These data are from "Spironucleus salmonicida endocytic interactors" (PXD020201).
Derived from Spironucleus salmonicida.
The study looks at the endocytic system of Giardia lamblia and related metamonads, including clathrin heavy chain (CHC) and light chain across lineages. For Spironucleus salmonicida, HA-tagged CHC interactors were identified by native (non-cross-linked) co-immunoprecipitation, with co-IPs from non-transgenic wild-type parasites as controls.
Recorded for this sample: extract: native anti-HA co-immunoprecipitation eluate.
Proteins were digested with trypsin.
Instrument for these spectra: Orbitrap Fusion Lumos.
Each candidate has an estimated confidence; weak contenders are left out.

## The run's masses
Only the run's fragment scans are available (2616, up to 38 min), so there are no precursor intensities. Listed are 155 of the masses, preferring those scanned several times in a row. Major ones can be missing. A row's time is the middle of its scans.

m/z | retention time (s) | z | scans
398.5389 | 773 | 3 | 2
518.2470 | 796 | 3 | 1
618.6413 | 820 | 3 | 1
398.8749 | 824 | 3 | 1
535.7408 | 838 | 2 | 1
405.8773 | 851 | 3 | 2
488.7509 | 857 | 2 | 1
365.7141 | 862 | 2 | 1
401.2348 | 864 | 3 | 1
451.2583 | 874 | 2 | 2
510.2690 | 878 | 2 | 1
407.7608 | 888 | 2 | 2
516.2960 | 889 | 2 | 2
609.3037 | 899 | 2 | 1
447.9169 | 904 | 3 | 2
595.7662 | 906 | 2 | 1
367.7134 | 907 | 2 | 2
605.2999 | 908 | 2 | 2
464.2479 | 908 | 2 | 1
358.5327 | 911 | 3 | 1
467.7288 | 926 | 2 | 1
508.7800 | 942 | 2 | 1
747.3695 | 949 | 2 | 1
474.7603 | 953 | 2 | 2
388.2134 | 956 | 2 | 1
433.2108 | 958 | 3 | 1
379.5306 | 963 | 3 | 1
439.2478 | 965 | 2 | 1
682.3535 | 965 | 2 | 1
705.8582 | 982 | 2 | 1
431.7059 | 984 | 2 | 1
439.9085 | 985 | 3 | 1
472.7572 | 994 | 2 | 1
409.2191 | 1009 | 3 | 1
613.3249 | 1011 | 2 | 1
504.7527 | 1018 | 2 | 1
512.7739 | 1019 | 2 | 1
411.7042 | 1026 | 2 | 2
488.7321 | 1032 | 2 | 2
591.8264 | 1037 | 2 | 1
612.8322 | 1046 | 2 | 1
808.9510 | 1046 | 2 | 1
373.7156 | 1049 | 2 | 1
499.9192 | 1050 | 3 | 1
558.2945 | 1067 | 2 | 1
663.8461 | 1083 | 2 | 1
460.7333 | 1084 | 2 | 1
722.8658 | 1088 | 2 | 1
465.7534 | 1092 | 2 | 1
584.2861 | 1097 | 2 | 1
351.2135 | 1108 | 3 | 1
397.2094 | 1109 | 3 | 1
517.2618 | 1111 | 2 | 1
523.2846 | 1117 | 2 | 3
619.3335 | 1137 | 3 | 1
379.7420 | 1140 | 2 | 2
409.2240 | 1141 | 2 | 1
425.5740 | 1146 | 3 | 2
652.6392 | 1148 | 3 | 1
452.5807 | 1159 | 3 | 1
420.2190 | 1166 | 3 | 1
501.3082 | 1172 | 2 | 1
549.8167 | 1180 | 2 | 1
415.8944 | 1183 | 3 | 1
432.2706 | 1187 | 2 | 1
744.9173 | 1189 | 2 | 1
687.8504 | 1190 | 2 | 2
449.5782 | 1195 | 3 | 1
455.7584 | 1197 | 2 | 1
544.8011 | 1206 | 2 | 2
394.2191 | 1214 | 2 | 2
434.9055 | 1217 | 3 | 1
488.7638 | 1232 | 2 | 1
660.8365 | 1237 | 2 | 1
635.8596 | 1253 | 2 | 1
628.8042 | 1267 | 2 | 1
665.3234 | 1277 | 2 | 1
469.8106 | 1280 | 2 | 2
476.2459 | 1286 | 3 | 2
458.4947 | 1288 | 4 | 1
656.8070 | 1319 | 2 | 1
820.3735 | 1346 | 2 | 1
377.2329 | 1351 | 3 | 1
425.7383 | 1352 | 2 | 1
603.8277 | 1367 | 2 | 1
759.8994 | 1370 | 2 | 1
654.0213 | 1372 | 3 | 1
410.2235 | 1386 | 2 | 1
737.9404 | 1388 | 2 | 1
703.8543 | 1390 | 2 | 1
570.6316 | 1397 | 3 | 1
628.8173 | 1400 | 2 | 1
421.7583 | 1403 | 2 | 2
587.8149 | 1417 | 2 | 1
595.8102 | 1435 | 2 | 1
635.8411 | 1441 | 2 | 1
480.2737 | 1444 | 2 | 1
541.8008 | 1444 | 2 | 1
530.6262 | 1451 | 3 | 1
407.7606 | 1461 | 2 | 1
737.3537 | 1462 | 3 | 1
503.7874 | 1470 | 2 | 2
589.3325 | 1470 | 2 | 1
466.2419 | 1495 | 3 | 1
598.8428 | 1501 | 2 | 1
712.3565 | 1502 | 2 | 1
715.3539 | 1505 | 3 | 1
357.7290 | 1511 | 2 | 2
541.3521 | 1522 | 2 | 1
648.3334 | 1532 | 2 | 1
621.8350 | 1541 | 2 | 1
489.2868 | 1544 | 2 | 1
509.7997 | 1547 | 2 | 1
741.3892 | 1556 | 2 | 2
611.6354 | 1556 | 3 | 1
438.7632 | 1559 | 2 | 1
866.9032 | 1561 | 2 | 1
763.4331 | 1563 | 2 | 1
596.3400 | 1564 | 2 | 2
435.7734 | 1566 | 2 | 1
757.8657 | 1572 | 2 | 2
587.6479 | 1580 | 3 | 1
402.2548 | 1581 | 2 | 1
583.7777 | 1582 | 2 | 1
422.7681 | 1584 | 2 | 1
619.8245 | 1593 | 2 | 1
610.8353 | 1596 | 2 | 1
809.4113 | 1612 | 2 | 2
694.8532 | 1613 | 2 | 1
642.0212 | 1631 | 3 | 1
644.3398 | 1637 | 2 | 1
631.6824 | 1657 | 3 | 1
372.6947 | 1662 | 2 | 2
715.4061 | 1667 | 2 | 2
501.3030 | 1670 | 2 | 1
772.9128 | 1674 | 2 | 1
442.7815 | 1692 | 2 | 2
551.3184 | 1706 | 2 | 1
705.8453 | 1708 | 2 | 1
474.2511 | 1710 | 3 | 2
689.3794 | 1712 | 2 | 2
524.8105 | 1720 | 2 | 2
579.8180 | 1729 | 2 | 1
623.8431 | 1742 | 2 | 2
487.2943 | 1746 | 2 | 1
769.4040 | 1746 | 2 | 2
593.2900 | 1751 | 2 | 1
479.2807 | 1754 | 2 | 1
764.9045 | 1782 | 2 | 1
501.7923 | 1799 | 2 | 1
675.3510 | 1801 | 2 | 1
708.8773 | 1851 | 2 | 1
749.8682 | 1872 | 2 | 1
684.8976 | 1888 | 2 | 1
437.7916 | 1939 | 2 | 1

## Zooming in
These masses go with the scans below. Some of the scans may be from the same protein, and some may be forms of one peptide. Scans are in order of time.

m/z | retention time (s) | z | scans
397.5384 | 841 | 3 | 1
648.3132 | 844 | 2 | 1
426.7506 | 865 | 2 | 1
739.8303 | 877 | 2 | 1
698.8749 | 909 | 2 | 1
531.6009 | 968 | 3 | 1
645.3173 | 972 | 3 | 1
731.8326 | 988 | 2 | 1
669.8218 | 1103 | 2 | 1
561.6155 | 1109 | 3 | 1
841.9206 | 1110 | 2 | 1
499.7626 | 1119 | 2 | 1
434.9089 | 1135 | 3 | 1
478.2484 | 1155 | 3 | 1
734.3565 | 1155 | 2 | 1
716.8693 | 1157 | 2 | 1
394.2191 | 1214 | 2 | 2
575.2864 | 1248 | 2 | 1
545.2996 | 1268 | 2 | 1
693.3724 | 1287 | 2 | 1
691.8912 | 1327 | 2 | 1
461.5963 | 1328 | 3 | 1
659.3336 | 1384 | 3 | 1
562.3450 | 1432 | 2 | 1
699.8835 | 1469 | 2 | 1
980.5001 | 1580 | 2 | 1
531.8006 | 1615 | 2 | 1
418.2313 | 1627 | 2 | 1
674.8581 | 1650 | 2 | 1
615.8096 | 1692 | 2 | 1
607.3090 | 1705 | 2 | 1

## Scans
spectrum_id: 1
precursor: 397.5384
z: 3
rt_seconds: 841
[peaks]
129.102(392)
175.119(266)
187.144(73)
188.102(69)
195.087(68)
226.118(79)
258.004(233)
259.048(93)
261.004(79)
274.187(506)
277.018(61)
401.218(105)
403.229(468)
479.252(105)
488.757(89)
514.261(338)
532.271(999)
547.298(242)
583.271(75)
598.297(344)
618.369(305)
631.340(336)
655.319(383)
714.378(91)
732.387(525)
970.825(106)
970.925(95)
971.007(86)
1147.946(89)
First choice: NTDKTVEEVR (99%)
Source protein: Molybdenum cofactor sulfurase (SS50377_18322, V6LBY9)
Peak assignments: 175.119 (y1), 274.187 (y2), 403.229 (y3), 532.271 (y4), 631.340 (y5), 732.387 (y6), 514.261 (y4-H2O), 714.378 (y6-H2O), 479.252 (y8-H2O²⁺), 188.102 (a2)

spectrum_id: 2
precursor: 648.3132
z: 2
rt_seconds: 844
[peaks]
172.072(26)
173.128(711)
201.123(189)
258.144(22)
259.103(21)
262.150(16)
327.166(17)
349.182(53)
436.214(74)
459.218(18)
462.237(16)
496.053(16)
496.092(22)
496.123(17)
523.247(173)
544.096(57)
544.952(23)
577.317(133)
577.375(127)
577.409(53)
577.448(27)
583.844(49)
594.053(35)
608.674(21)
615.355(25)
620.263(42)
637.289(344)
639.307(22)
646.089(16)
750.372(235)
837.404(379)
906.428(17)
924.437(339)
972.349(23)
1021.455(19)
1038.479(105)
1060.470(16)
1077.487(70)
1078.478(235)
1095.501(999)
First choice: TVGNSSLNSSSSR (99%)
Source protein: Kinesin-like protein (SS50377_16259, V6LT35)
Peak assignments: 262.150 (y2), 349.182 (y3), 436.214 (y4), 523.247 (y5), 637.289 (y6), 750.372 (y7), 837.404 (y8), 924.437 (y9), 1038.479 (y10), 1095.501 (y11), 201.123 (b2), 258.144 (b3), 459.218 (b5), 620.263 (y6-NH3), 906.428 (y9-H2O), 1021.455 (y10-NH3), 1077.487 (y11-H2O), 1078.478 (y11-NH3), 173.128 (a2), 639.307 (prec-H2O²⁺), 172.072 (GN internal), 259.103 (GNS internal)

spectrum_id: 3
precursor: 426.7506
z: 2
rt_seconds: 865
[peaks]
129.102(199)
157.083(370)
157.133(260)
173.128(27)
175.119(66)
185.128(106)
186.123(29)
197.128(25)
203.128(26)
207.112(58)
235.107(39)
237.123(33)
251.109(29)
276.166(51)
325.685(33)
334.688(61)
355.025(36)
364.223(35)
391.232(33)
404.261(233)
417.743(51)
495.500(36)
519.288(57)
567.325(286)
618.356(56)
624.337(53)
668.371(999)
First choice: ALTYKTR (99%)
Source protein: Kinesin-like protein (SS50377_16259, V6LT35)
Peak assignments: 175.119 (y1), 276.166 (y2), 404.261 (y3), 567.325 (y4), 668.371 (y5), 334.688 (y5²⁺), 391.232 (y6²⁺), 185.128 (b2), 325.685 (y5-H2O²⁺), 157.133 (a2), 417.743 (prec-H2O²⁺)

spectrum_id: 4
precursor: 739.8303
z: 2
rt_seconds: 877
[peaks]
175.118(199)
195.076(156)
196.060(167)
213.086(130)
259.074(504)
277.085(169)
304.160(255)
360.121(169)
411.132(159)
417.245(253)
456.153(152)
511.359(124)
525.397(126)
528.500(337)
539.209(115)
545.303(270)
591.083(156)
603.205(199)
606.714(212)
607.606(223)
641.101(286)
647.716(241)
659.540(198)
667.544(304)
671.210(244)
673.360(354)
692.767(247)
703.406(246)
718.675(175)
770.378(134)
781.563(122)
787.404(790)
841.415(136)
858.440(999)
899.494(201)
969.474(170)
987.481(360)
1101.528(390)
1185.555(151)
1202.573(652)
First choice: EM[+15.9949]TNEANQQLER (99%)
Source protein: Uncharacterized protein (SS50377_12940, V6LRU9)
Peak assignments: 175.118 (y1), 304.160 (y2), 417.245 (y3), 545.303 (y4), 673.360 (y5), 787.404 (y6), 858.440 (y7), 987.481 (y8), 1101.528 (y9), 1202.573 (y10), 277.085 (b2), 770.378 (y6-NH3), 841.415 (y7-NH3), 969.474 (y8-H2O), 1185.555 (y10-NH3), 213.086 (b2-CH4SO), 259.074 (b2-H2O), 360.121 (b3-H2O), 603.205 (b5-H2O)

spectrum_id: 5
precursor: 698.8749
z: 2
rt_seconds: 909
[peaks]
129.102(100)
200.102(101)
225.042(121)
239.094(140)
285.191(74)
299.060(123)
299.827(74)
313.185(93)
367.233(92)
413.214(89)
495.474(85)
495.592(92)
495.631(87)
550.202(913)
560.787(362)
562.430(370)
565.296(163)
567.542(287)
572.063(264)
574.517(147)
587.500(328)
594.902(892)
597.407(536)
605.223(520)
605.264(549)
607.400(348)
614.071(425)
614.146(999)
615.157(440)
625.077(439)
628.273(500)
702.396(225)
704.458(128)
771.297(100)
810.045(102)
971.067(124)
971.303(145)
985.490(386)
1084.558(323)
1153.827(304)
First choice: AGALVDEKTVHEK (90%)
Source protein: Uncharacterized protein (SS50377_12940, V6LRU9)
Peak assignments: 413.214 (y3), 985.490 (y8), 1084.558 (y9), 200.102 (b3), 313.185 (b4), 129.102 (y1-H2O), 285.191 (a4)

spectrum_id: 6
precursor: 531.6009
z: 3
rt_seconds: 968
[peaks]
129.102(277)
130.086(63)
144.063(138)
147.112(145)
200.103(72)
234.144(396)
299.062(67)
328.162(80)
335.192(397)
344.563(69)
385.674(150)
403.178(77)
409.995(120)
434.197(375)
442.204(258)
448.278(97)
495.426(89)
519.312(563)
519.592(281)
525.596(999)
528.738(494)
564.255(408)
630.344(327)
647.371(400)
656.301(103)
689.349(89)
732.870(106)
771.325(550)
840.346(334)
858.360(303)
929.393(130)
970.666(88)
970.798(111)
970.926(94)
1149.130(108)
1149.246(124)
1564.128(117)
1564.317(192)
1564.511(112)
First choice: QSSRVDDSAQALTSK (99%)
Source protein: Kinesin-like protein (SS50377_16259, V6LT35)
Peak assignments: 147.112 (y1), 234.144 (y2), 335.192 (y3), 448.278 (y4), 519.312 (y5), 647.371 (y6), 689.349 (y13²⁺), 732.870 (y14²⁺), 129.102 (y1-H2O), 130.086 (y1-NH3), 630.344 (y6-NH3), 442.204 (b4-NH3), 656.301 (b6-NH3), 328.162 (b6-H2O²⁺), 771.325 (b7-NH3), 385.674 (b7-H2O²⁺), 858.360 (b8-NH3), 929.393 (b9-NH3), 528.738 (b10-H2O²⁺), 564.255 (b11-H2O²⁺), 525.596 (prec-H2O³⁺), 200.103 (AQ internal)

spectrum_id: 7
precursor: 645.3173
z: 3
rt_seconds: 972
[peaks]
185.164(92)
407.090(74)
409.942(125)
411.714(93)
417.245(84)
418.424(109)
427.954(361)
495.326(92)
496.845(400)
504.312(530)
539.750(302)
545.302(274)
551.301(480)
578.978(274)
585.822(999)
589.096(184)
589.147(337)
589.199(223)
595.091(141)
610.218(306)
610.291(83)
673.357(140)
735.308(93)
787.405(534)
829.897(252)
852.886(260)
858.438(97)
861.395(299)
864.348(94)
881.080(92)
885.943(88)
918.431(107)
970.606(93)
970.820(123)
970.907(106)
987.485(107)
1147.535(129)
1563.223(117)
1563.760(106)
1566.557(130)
Against scan 4, this peptide measures about 455.28 Da heavier. Shared peaks include that scan's y3, y4, y5, y6, y7 and y8.
First choice: VLSREM[+15.9949]TNEANQQLER (90%)
Source protein: Uncharacterized protein (SS50377_12940, V6LRU9)
Peak assignments: 417.245 (y3), 545.302 (y4), 673.357 (y5), 787.405 (y6), 858.438 (y7), 987.485 (y8), 861.395 (y14²⁺), 1147.535 (b10), 852.886 (y14-NH3²⁺), 185.164 (a2)

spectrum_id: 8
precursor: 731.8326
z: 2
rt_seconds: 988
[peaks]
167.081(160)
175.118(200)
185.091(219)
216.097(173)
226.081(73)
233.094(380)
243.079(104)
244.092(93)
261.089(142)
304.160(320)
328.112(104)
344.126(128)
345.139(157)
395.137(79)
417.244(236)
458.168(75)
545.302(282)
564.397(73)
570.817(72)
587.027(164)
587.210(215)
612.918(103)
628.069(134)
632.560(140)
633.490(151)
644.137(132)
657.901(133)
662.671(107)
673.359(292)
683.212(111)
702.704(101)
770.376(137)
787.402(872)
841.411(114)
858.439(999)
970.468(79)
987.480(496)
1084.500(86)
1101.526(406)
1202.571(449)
Compared with scan 4, the neutral mass is about 16.00 Da lighter. Recurring here: scan 4's y3, y4, y5, y6, y7, y8, y9 and y10. Shifted by that mass: that scan's b2 to 261.089.
First choice: EMTNEANQQLER (99%)
Source protein: Uncharacterized protein (SS50377_12940, V6LRU9)
Peak assignments: 175.118 (y1), 304.160 (y2), 417.244 (y3), 545.302 (y4), 673.359 (y5), 787.402 (y6), 858.439 (y7), 987.480 (y8), 1101.526 (y9), 1202.571 (y10), 261.089 (b2), 770.376 (y6-NH3), 841.411 (y7-NH3), 1084.500 (y9-NH3), 243.079 (b2-H2O), 344.126 (b3-H2O), 458.168 (b4-H2O), 587.210 (b5-H2O), 233.094 (a2), 216.097 (TN internal), 226.081 (NE-H2O internal), 244.092 (NE internal), 345.139 (TNE internal)

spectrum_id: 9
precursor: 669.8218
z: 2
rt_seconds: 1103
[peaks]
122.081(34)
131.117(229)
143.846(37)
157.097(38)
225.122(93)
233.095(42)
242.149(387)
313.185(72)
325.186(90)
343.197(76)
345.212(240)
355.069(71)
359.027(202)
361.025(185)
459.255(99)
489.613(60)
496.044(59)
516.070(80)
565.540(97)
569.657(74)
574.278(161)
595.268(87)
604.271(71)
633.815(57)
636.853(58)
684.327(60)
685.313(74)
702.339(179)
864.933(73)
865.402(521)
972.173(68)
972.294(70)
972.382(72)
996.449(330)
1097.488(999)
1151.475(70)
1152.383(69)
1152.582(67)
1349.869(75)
First choice: LQTMYQDNPTK (99%)
Source protein: Uncharacterized protein (SS50377_12940, V6LRU9)
Peak assignments: 345.212 (y3), 459.255 (y4), 574.278 (y5), 702.339 (y6), 865.402 (y7), 996.449 (y8), 1097.488 (y9), 242.149 (b2), 343.197 (b3), 684.327 (y6-H2O), 685.313 (y6-NH3), 604.271 (y10-H2O²⁺), 225.122 (b2-NH3), 325.186 (b3-H2O), 233.095 (TM internal)

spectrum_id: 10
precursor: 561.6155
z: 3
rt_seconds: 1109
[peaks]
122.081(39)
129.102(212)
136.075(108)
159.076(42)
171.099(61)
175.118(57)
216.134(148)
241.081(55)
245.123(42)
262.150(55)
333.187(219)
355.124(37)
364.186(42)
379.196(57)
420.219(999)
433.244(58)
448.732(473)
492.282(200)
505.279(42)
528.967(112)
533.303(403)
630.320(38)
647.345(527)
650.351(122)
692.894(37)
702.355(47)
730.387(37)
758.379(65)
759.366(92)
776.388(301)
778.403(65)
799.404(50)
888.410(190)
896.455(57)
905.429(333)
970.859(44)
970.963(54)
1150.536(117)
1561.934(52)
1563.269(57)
First choice: SKYLSAQEENLSASR (99%)
Source protein: Kinesin-like protein (SS50377_16259, V6LT35)
Peak assignments: 175.118 (y1), 262.150 (y2), 333.187 (y3), 420.219 (y4), 533.303 (y5), 647.345 (y6), 776.388 (y7), 905.429 (y8), 216.134 (b2), 379.196 (b3), 492.282 (b4), 650.351 (b6), 778.403 (b7), 1150.536 (b10), 245.123 (y2-NH3), 630.320 (y6-NH3), 758.379 (y7-H2O), 759.366 (y7-NH3), 888.410 (y8-NH3), 159.076 (SA internal), 364.186 (YLS internal), 136.075 (immonium Y)

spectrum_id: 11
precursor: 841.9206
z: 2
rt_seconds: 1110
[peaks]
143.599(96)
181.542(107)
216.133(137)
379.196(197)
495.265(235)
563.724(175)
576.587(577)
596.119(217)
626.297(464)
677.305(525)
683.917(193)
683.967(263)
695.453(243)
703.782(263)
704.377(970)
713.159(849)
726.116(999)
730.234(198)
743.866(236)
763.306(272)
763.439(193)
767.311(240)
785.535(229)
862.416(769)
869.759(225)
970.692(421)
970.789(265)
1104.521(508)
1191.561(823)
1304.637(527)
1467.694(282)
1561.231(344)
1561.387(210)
First choice: SKYLSAQEENLSASR (90%)
Source protein: Kinesin-like protein (SS50377_16259, V6LT35)
Peak assignments: 1104.521 (y10), 1191.561 (y11), 1304.637 (y12), 1467.694 (y13), 216.133 (b2), 379.196 (b3)

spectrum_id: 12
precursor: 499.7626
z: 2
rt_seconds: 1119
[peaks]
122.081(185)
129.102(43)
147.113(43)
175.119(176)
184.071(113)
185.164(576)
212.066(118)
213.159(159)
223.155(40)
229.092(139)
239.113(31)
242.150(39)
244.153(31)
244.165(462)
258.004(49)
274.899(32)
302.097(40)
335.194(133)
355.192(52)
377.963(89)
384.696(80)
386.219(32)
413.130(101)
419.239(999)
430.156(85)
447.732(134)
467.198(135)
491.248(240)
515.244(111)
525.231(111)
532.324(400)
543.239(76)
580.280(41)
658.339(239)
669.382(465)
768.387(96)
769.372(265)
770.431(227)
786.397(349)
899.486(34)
First choice: NNTHIPFR (99%)
Source protein: Kinesin-like protein (SS50377_16259, V6LT35)
Peak assignments: 175.119 (y1), 419.239 (y3), 532.324 (y4), 669.382 (y5), 335.194 (y5²⁺), 770.431 (y6), 229.092 (b2), 467.198 (b4), 580.280 (b5), 212.066 (b2-NH3), 491.248 (prec-NH3²⁺), 239.113 (TH internal)

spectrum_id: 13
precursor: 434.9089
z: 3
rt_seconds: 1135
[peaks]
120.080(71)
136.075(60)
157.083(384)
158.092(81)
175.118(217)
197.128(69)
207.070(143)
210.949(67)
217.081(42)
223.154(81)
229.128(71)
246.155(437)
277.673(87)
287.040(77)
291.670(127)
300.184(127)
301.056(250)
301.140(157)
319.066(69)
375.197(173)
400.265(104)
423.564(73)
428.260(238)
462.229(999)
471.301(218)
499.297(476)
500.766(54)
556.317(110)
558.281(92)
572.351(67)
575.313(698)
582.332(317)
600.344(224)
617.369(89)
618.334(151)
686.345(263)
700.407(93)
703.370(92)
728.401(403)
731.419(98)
First choice: GRTLATQLSEAR (99%)
Source protein: Kinesin-like protein (SS50377_16259, V6LT35)
Peak assignments: 175.118 (y1), 246.155 (y2), 375.197 (y3), 462.229 (y4), 575.313 (y5), 703.370 (y6), 158.092 (b3²⁺), 428.260 (b4), 499.297 (b5), 600.344 (b6), 728.401 (b7), 229.128 (y2-NH3), 558.281 (y5-NH3), 686.345 (y6-NH3), 582.332 (b6-H2O), 291.670 (b6-H2O²⁺), 400.265 (a4), 471.301 (a5), 572.351 (a6), 700.407 (a7), 217.081 (SE internal)

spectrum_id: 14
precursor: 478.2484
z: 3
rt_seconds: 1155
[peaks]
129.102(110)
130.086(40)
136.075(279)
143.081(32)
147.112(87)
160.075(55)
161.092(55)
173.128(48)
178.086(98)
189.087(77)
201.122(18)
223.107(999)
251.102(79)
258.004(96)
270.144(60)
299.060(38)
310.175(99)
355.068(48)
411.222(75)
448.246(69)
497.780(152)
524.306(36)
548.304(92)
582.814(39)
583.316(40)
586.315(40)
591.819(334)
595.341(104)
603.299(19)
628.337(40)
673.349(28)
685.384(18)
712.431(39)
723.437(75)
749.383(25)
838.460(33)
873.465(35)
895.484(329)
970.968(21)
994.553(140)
First choice: SYSTVGDKALTYK (99%)
Source protein: Kinesin-like protein (SS50377_16259, V6LT35)
Peak assignments: 147.112 (y1), 310.175 (y2), 411.222 (y3), 524.306 (y4), 595.341 (y5), 723.437 (y6), 838.460 (y7), 895.484 (y8), 448.246 (y8²⁺), 994.553 (y9), 497.780 (y9²⁺), 548.304 (y10²⁺), 591.819 (y11²⁺), 673.349 (y12²⁺), 251.102 (b2), 129.102 (y1-H2O), 130.086 (y1-NH3), 582.814 (y11-H2O²⁺), 223.107 (a2), 161.092 (ST-CO internal), 173.128 (TV-CO internal), 189.087 (ST internal), 201.122 (TV internal), 136.075 (immonium Y), 583.316 (y11-H2O²⁺+i)

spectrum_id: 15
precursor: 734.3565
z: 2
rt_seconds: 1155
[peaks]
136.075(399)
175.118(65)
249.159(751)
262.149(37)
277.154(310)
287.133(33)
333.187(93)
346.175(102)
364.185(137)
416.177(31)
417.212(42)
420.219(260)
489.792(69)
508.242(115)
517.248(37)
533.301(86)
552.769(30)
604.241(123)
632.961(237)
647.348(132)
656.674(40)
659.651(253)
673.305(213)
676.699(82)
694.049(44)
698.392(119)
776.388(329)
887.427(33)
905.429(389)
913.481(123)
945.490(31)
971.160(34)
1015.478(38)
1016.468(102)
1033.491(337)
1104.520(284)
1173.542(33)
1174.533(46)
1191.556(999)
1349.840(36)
Against scan 10, the neutral mass is about 215.13 Da lighter. The peaks in common include that scan's y1, y2, y3, y4, y5, y6, y7 and y8. Shifted by that mass: that scan's b4 to 277.154 (b2 here).
First choice: YLSAQEENLSASR (99%)
Source protein: Kinesin-like protein (SS50377_16259, V6LT35)
Peak assignments: 175.118 (y1), 262.149 (y2), 333.187 (y3), 420.219 (y4), 533.301 (y5), 647.348 (y6), 776.388 (y7), 905.429 (y8), 1033.491 (y9), 517.248 (y9²⁺), 1104.520 (y10), 552.769 (y10²⁺), 1191.556 (y11), 277.154 (b2), 364.185 (b3), 887.427 (y8-H2O), 1015.478 (y9-H2O), 1016.468 (y9-NH3), 508.242 (y9-H2O²⁺), 1173.542 (y11-H2O), 1174.533 (y11-NH3), 346.175 (b3-H2O), 417.212 (b4-H2O), 249.159 (a2), 287.133 (SAQ internal), 416.177 (SAQE internal), 136.075 (immonium Y)

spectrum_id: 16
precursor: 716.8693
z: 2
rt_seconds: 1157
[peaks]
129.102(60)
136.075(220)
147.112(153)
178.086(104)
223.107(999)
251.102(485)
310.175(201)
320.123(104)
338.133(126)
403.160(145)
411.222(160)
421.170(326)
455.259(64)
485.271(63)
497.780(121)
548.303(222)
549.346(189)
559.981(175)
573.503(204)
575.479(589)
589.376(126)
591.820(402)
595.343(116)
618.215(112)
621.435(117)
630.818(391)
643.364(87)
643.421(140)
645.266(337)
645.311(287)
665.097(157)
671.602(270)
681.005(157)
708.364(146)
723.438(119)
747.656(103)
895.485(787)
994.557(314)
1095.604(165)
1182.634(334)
Same neutral mass as scan 14, at another charge and at about the same time. Recurring here: scan 14's y3, y5, y6, y8, y9, y9²⁺, y10²⁺ and y11²⁺.
First choice: SYSTVGDKALTYK (99%)
Source protein: Kinesin-like protein (SS50377_16259, V6LT35)
Peak assignments: 147.112 (y1), 310.175 (y2), 411.222 (y3), 595.343 (y5), 723.438 (y6), 895.485 (y8), 994.557 (y9), 497.780 (y9²⁺), 1095.604 (y10), 548.303 (y10²⁺), 1182.634 (y11), 591.820 (y11²⁺), 251.102 (b2), 338.133 (b3), 129.102 (y1-H2O), 320.123 (b3-H2O), 421.170 (b4-H2O), 223.107 (a2), 136.075 (immonium Y)

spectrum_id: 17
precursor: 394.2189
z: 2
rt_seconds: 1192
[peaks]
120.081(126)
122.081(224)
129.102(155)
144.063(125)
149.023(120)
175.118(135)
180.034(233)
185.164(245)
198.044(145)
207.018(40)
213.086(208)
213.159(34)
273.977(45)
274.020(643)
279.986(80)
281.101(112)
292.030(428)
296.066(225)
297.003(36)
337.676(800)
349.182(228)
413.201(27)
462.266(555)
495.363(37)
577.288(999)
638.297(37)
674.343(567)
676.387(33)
First choice: LPDLSSR (95%)
Source protein: Kinesin-like protein (SS50377_16259, V6LT35)
Peak assignments: 175.118 (y1), 349.182 (y3), 462.266 (y4), 577.288 (y5), 674.343 (y6), 337.676 (y6²⁺), 213.086 (PD internal), 413.201 (PDLS internal)

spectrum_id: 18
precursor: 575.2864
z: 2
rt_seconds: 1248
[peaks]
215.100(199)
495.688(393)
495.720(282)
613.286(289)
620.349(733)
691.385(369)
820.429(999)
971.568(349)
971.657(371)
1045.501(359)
First choice: NSQEAIFNAR (90%)
Source protein: Uncharacterized protein (SS50377_12940, V6LRU9)
Peak assignments: 620.349 (y5), 691.385 (y6), 820.429 (y7)

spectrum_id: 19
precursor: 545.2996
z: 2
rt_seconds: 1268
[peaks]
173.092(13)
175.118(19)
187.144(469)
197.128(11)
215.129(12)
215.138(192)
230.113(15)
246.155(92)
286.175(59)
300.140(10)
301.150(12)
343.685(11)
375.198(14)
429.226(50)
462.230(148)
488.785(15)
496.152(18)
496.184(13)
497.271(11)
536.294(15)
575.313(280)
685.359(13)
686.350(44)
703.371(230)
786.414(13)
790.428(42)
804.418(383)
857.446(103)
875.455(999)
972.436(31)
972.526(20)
Compared with scan 13, this peptide measures about 213.12 Da lighter. The peaks in common include that scan's y1, y2, y3, y4, y5 and y6. Shifted by that mass: scan 13's b4 to 215.138 (b2 here), b5 to 286.175 (b3 here).
First choice: TLATQLSEAR (99%)
Source protein: Kinesin-like protein (SS50377_16259, V6LT35)
Peak assignments: 175.118 (y1), 246.155 (y2), 375.198 (y3), 462.230 (y4), 575.313 (y5), 703.371 (y6), 804.418 (y7), 875.455 (y8), 215.138 (b2), 286.175 (b3), 685.359 (y6-H2O), 686.350 (y6-NH3), 786.414 (y7-H2O), 857.446 (y8-H2O), 429.226 (y8-H2O²⁺), 197.128 (b2-H2O), 497.271 (b5-H2O), 187.144 (a2), 536.294 (prec-H2O²⁺), 173.092 (AT internal), 230.113 (TQ internal), 301.150 (ATQ internal)

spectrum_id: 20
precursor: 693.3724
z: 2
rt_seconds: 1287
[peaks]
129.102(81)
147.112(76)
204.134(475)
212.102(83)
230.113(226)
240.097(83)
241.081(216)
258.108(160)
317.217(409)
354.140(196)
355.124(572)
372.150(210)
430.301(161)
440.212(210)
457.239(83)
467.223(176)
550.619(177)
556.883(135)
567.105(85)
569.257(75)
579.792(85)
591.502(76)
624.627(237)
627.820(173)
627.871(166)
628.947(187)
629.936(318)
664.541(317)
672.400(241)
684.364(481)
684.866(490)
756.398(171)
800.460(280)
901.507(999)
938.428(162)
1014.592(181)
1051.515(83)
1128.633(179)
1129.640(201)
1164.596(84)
First choice: QENITQNQILGK (99%)
Source protein: Kinesin-like protein (SS50377_16259, V6LT35)
Peak assignments: 147.112 (y1), 204.134 (y2), 317.217 (y3), 430.301 (y4), 672.400 (y6), 800.460 (y7), 901.507 (y8), 1014.592 (y9), 1128.633 (y10), 258.108 (b2), 372.150 (b3), 129.102 (y1-H2O), 240.097 (b2-H2O), 241.081 (b2-NH3), 354.140 (b3-H2O), 355.124 (b3-NH3), 467.223 (b4-H2O), 569.257 (b5-NH3), 938.428 (b8-H2O), 1051.515 (b9-H2O), 1164.596 (b10-H2O), 230.113 (a2), 684.364 (prec-H2O²⁺), 457.239 (NITQ internal), 684.866 (prec-H2O²⁺+i), 1129.640 (y10+i)

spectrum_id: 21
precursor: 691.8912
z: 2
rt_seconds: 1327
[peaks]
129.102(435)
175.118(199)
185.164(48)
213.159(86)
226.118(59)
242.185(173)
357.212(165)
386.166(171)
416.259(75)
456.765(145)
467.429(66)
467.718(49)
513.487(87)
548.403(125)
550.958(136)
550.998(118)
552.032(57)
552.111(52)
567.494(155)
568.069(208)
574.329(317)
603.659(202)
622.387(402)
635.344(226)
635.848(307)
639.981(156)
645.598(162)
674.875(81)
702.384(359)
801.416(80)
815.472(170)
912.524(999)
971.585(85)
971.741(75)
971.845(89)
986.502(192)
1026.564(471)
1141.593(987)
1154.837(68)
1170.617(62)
First choice: LKDNPLQSAIQR (99%)
Source protein: Uncharacterized protein (SS50377_12940, V6LRU9)
Peak assignments: 175.118 (y1), 416.259 (y3), 574.329 (y5), 702.384 (y6), 815.472 (y7), 912.524 (y8), 456.765 (y8²⁺), 1026.564 (y9), 1141.593 (y10), 635.344 (y11²⁺), 242.185 (b2), 357.212 (b3), 635.848 (y11²⁺+i)

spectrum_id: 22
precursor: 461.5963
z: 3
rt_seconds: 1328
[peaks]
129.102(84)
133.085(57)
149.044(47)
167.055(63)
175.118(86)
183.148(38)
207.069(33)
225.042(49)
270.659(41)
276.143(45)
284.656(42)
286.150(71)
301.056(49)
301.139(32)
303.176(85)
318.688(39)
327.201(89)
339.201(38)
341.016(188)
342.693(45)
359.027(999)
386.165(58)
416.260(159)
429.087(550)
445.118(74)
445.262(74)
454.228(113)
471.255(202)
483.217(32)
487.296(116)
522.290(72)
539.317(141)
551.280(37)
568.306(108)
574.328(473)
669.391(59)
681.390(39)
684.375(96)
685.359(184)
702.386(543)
Same neutral mass as scan 21, in a different charge state and at about the same time. Shared peaks include that scan's y1, y3, y5 and y6.
First choice: LKDNPLQSAIQR (99%)
Source protein: Uncharacterized protein (SS50377_12940, V6LRU9)
Peak assignments: 175.118 (y1), 303.176 (y2), 416.260 (y3), 487.296 (y4), 574.328 (y5), 702.386 (y6), 471.255 (b4), 568.306 (b5), 284.656 (b5²⁺), 681.390 (b6), 286.150 (y2-NH3), 684.375 (y6-H2O), 685.359 (y6-NH3), 342.693 (y6-H2O²⁺), 339.201 (b3-H2O), 454.228 (b4-NH3), 551.280 (b5-NH3), 276.143 (b5-NH3²⁺)

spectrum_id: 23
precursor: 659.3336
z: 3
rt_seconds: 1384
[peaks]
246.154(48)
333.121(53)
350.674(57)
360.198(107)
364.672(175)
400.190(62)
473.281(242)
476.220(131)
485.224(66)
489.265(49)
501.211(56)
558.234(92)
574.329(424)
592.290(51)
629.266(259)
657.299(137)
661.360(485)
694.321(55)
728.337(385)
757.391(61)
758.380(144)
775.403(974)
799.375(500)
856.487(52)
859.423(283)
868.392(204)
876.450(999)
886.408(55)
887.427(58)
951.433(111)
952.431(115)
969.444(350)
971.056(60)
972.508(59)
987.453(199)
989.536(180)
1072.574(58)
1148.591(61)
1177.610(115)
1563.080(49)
First choice: APQGM[+15.9949]QVASTLTNSTLNAR (99%)
Source protein: Kinesin-like protein (SS50377_16259, V6LT35)
Peak assignments: 246.154 (y2), 360.198 (y3), 473.281 (y4), 574.329 (y5), 661.360 (y6), 775.403 (y7), 876.450 (y8), 989.536 (y9), 1177.610 (y11), 501.211 (b5), 629.266 (b6), 728.337 (b7), 799.375 (b8), 886.408 (b9), 987.453 (b10), 757.391 (y7-H2O), 758.380 (y7-NH3), 859.423 (y8-NH3), 972.508 (y9-NH3), 1072.574 (y10-H2O), 868.392 (b9-H2O), 969.444 (b10-H2O), 333.121 (QGM[+15.9949] internal), 558.234 (PQGM[+15.9949]Q internal), 657.299 (PQGM[+15.9949]QV internal)

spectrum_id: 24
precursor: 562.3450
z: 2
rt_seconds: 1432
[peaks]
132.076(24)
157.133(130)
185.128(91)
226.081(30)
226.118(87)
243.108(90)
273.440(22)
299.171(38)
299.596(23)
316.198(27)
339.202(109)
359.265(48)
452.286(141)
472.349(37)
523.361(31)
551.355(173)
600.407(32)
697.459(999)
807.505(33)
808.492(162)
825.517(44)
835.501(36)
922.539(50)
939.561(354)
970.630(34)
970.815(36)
First choice: ALNQPQILVK (99%)
Source protein: Uncharacterized protein (SS50377_12940, V6LRU9)
Peak assignments: 359.265 (y3), 472.349 (y4), 600.407 (y5), 697.459 (y6), 825.517 (y7), 939.561 (y8), 185.128 (b2), 299.171 (b3), 808.492 (y7-NH3), 922.539 (y8-NH3), 157.133 (a2), 226.118 (QP internal), 243.108 (NQ internal), 339.202 (PQI internal), 452.286 (PQIL internal), 551.355 (PQILV internal)

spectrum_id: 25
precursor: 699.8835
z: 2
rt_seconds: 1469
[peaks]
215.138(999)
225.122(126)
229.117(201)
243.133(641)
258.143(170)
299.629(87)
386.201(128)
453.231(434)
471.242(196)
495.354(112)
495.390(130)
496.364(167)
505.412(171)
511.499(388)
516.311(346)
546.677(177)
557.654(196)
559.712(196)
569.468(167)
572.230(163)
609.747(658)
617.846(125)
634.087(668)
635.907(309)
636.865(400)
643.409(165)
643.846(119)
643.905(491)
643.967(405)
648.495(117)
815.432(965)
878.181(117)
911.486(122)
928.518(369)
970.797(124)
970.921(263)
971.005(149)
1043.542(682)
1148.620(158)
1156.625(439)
First choice: EIIDINGQLQQK (90%)
Source protein: Kinesin-like protein (SS50377_16259, V6LT35)
Peak assignments: 516.311 (y4), 815.432 (y7), 928.518 (y8), 1043.542 (y9), 1156.625 (y10), 243.133 (b2), 471.242 (b4), 258.143 (y2-NH3), 386.201 (y3-NH3), 911.486 (y8-NH3), 225.122 (b2-H2O), 453.231 (b4-H2O), 215.138 (a2), 229.117 (ID internal)

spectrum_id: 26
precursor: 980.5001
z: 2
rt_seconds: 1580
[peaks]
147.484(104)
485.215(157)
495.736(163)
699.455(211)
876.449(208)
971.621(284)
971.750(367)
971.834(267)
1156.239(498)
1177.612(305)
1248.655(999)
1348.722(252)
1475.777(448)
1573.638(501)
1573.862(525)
Against scan 23, this peptide measures about 15.99 Da lighter. Recurring here: scan 23's y8 and y11. Shifted by that mass: that scan's b5 to 485.215.
First choice: APQGMQVASTLTNSTLNAR (60%)
Source protein: Kinesin-like protein (SS50377_16259, V6LT35), if the peptide is right
Peak assignments: 876.449 (y8), 1177.612 (y11), 1248.655 (y12), 1475.777 (y14), 485.215 (b5)

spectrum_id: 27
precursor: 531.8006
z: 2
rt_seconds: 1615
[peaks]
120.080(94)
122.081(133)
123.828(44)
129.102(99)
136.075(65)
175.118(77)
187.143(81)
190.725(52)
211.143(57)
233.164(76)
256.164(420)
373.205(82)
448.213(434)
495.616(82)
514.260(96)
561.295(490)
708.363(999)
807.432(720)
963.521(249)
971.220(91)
First choice: VGVVFIGTDR (99%)
Source protein: Uncharacterized protein (SS50377_12940, V6LRU9)
Peak assignments: 175.118 (y1), 448.213 (y4), 561.295 (y5), 708.363 (y6), 807.432 (y7), 963.521 (y9), 256.164 (b3), 129.102 (a2), 120.080 (immonium F)

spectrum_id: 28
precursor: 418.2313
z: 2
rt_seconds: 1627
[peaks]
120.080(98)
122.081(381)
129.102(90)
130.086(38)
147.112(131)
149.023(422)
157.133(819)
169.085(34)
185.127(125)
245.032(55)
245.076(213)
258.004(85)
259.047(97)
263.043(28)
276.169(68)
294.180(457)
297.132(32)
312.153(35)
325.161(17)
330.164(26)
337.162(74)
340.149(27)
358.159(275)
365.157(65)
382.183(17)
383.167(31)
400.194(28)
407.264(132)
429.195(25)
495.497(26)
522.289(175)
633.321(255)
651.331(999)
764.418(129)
First choice: AIEDIFK (99%)
Source protein: Kinesin-like protein (SS50377_16259, V6LT35)
Peak assignments: 147.112 (y1), 294.180 (y2), 407.264 (y3), 522.289 (y4), 651.331 (y5), 764.418 (y6), 185.127 (b2), 429.195 (b4), 129.102 (y1-H2O), 130.086 (y1-NH3), 276.169 (y2-H2O), 633.321 (y5-H2O), 157.133 (a2), 245.076 (ED internal), 340.149 (IED-H2O internal), 358.159 (IED internal), 120.080 (immonium F)

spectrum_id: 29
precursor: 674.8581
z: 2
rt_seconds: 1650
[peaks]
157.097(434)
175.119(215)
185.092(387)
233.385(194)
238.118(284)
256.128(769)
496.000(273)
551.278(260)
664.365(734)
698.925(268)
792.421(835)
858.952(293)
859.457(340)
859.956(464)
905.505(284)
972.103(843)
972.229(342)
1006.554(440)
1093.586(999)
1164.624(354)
First choice: SPASTIQLFGAEK (99%)
Source protein: Nop domain-containing protein (SS50377_11171, V6LVD8)
Peak assignments: 551.278 (y5), 664.365 (y6), 792.421 (y7), 905.505 (y8), 1006.554 (y9), 1093.586 (y10), 1164.624 (y11), 185.092 (b2), 256.128 (b3), 238.118 (b3-H2O), 157.097 (a2)

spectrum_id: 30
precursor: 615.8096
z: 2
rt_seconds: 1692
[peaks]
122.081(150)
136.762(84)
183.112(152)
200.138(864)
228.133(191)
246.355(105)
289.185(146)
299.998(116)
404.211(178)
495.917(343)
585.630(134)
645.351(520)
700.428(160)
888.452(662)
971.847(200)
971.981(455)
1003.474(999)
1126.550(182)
First choice: NLDGWLQDAAK (99%)
Source protein: Kinesin-like protein (SS50377_16259, V6LT35)
Peak assignments: 289.185 (y3), 404.211 (y4), 645.351 (y6), 888.452 (y8), 1003.474 (y9), 228.133 (b2), 200.138 (a2)

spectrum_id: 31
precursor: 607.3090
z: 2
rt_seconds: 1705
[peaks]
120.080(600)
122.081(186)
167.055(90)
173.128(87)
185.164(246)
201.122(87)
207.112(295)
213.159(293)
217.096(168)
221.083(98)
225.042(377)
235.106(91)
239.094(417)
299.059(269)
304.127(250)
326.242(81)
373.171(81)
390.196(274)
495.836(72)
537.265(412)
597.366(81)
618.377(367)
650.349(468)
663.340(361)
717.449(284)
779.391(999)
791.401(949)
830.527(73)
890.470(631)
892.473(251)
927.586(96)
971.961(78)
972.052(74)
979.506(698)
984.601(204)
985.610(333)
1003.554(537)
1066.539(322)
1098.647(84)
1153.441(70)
First choice: FSSIEIFNEK (99%)
Source protein: Kinesin-like protein (SS50377_16259, V6LT35)
Peak assignments: 390.196 (y3), 537.265 (y4), 650.349 (y5), 779.391 (y6), 892.473 (y7), 979.506 (y8), 1066.539 (y9), 235.106 (b2), 373.171 (y3-NH3), 217.096 (b2-H2O), 304.127 (b3-H2O), 207.112 (a2), 173.128 (SI-CO internal), 201.122 (SI internal), 120.080 (immonium F)
Looks chimeric with: INGPLVTITGVK [z=2] - 618.377 (y6), 717.449 (y7), 830.527 (y8), 927.586 (y9), 984.601 (y10), 1098.647 (y11)

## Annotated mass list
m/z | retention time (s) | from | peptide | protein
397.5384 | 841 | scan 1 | NTDKTVEEVR | Molybdenum cofactor sulfurase (V6LBY9)
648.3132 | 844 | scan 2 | TVGNSSLNSSSSR | Kinesin-like protein (V6LT35)
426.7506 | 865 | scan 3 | ALTYKTR | Kinesin-like protein (V6LT35)
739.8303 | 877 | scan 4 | EM[+15.9949]TNEANQQLER | Uncharacterized protein (V6LRU9)
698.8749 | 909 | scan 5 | AGALVDEKTVHEK | Uncharacterized protein (V6LRU9)
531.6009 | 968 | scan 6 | QSSRVDDSAQALTSK | Kinesin-like protein (V6LT35)
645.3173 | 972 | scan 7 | VLSREM[+15.9949]TNEANQQLER | Uncharacterized protein (V6LRU9)
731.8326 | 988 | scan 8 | EMTNEANQQLER | Uncharacterized protein (V6LRU9)
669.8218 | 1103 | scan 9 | LQTMYQDNPTK | Uncharacterized protein (V6LRU9)
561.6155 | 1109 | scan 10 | SKYLSAQEENLSASR | Kinesin-like protein (V6LT35)
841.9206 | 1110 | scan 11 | SKYLSAQEENLSASR | Kinesin-like protein (V6LT35)
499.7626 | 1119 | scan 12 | NNTHIPFR | Kinesin-like protein (V6LT35)
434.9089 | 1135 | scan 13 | GRTLATQLSEAR | Kinesin-like protein (V6LT35)
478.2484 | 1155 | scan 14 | SYSTVGDKALTYK | Kinesin-like protein (V6LT35)
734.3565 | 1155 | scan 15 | YLSAQEENLSASR | Kinesin-like protein (V6LT35)
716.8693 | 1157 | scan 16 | SYSTVGDKALTYK | Kinesin-like protein (V6LT35)
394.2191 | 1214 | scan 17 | LPDLSSR | Kinesin-like protein (V6LT35)
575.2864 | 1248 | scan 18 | NSQEAIFNAR | Uncharacterized protein (V6LRU9)
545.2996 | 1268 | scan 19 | TLATQLSEAR | Kinesin-like protein (V6LT35)
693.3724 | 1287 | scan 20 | QENITQNQILGK | Kinesin-like protein (V6LT35)
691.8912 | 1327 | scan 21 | LKDNPLQSAIQR | Uncharacterized protein (V6LRU9)
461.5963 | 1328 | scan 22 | LKDNPLQSAIQR | Uncharacterized protein (V6LRU9)
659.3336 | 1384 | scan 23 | APQGM[+15.9949]QVASTLTNSTLNAR | Kinesin-like protein (V6LT35)
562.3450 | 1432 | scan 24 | ALNQPQILVK | Uncharacterized protein (V6LRU9)
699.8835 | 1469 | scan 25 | EIIDINGQLQQK | Kinesin-like protein (V6LT35)
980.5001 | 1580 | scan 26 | APQGMQVASTLTNSTLNAR (uncertain) | Kinesin-like protein (V6LT35), if the peptide is right
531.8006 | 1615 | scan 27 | VGVVFIGTDR | Uncharacterized protein (V6LRU9)
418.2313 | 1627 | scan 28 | AIEDIFK | Kinesin-like protein (V6LT35)
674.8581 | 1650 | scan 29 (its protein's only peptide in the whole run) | SPASTIQLFGAEK | Nop domain-containing protein (V6LVD8) (rests on one peptide)
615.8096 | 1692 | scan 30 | NLDGWLQDAAK | Kinesin-like protein (V6LT35)
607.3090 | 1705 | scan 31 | FSSIEIFNEK | Kinesin-like protein (V6LT35)

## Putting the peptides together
- Scans 2, 3, 6, 10, 11, 12, 13, 14, 15, 16, 17, 19, 20, 23, 25, 28, 30 and 31: 16 peptides of Kinesin-like protein (SS50377_16259, V6LT35). These scans cover residues 89-103, 109-115, 129-138, 190-202, 213-227, 265-272, 403-420, 432-446, 483-494, 506-524, 551-562 and 578-589 of its 714 residues. Scan 26 may belong here too.
- Scans 4, 5, 7, 8, 9, 18, 21, 22, 24 and 27: 8 peptides of Uncharacterized protein (SS50377_12940, V6LRU9). These scans cover residues 92-103, 266-275, 437-463, 603-612, 647-656 and 749-761 of its 824 residues.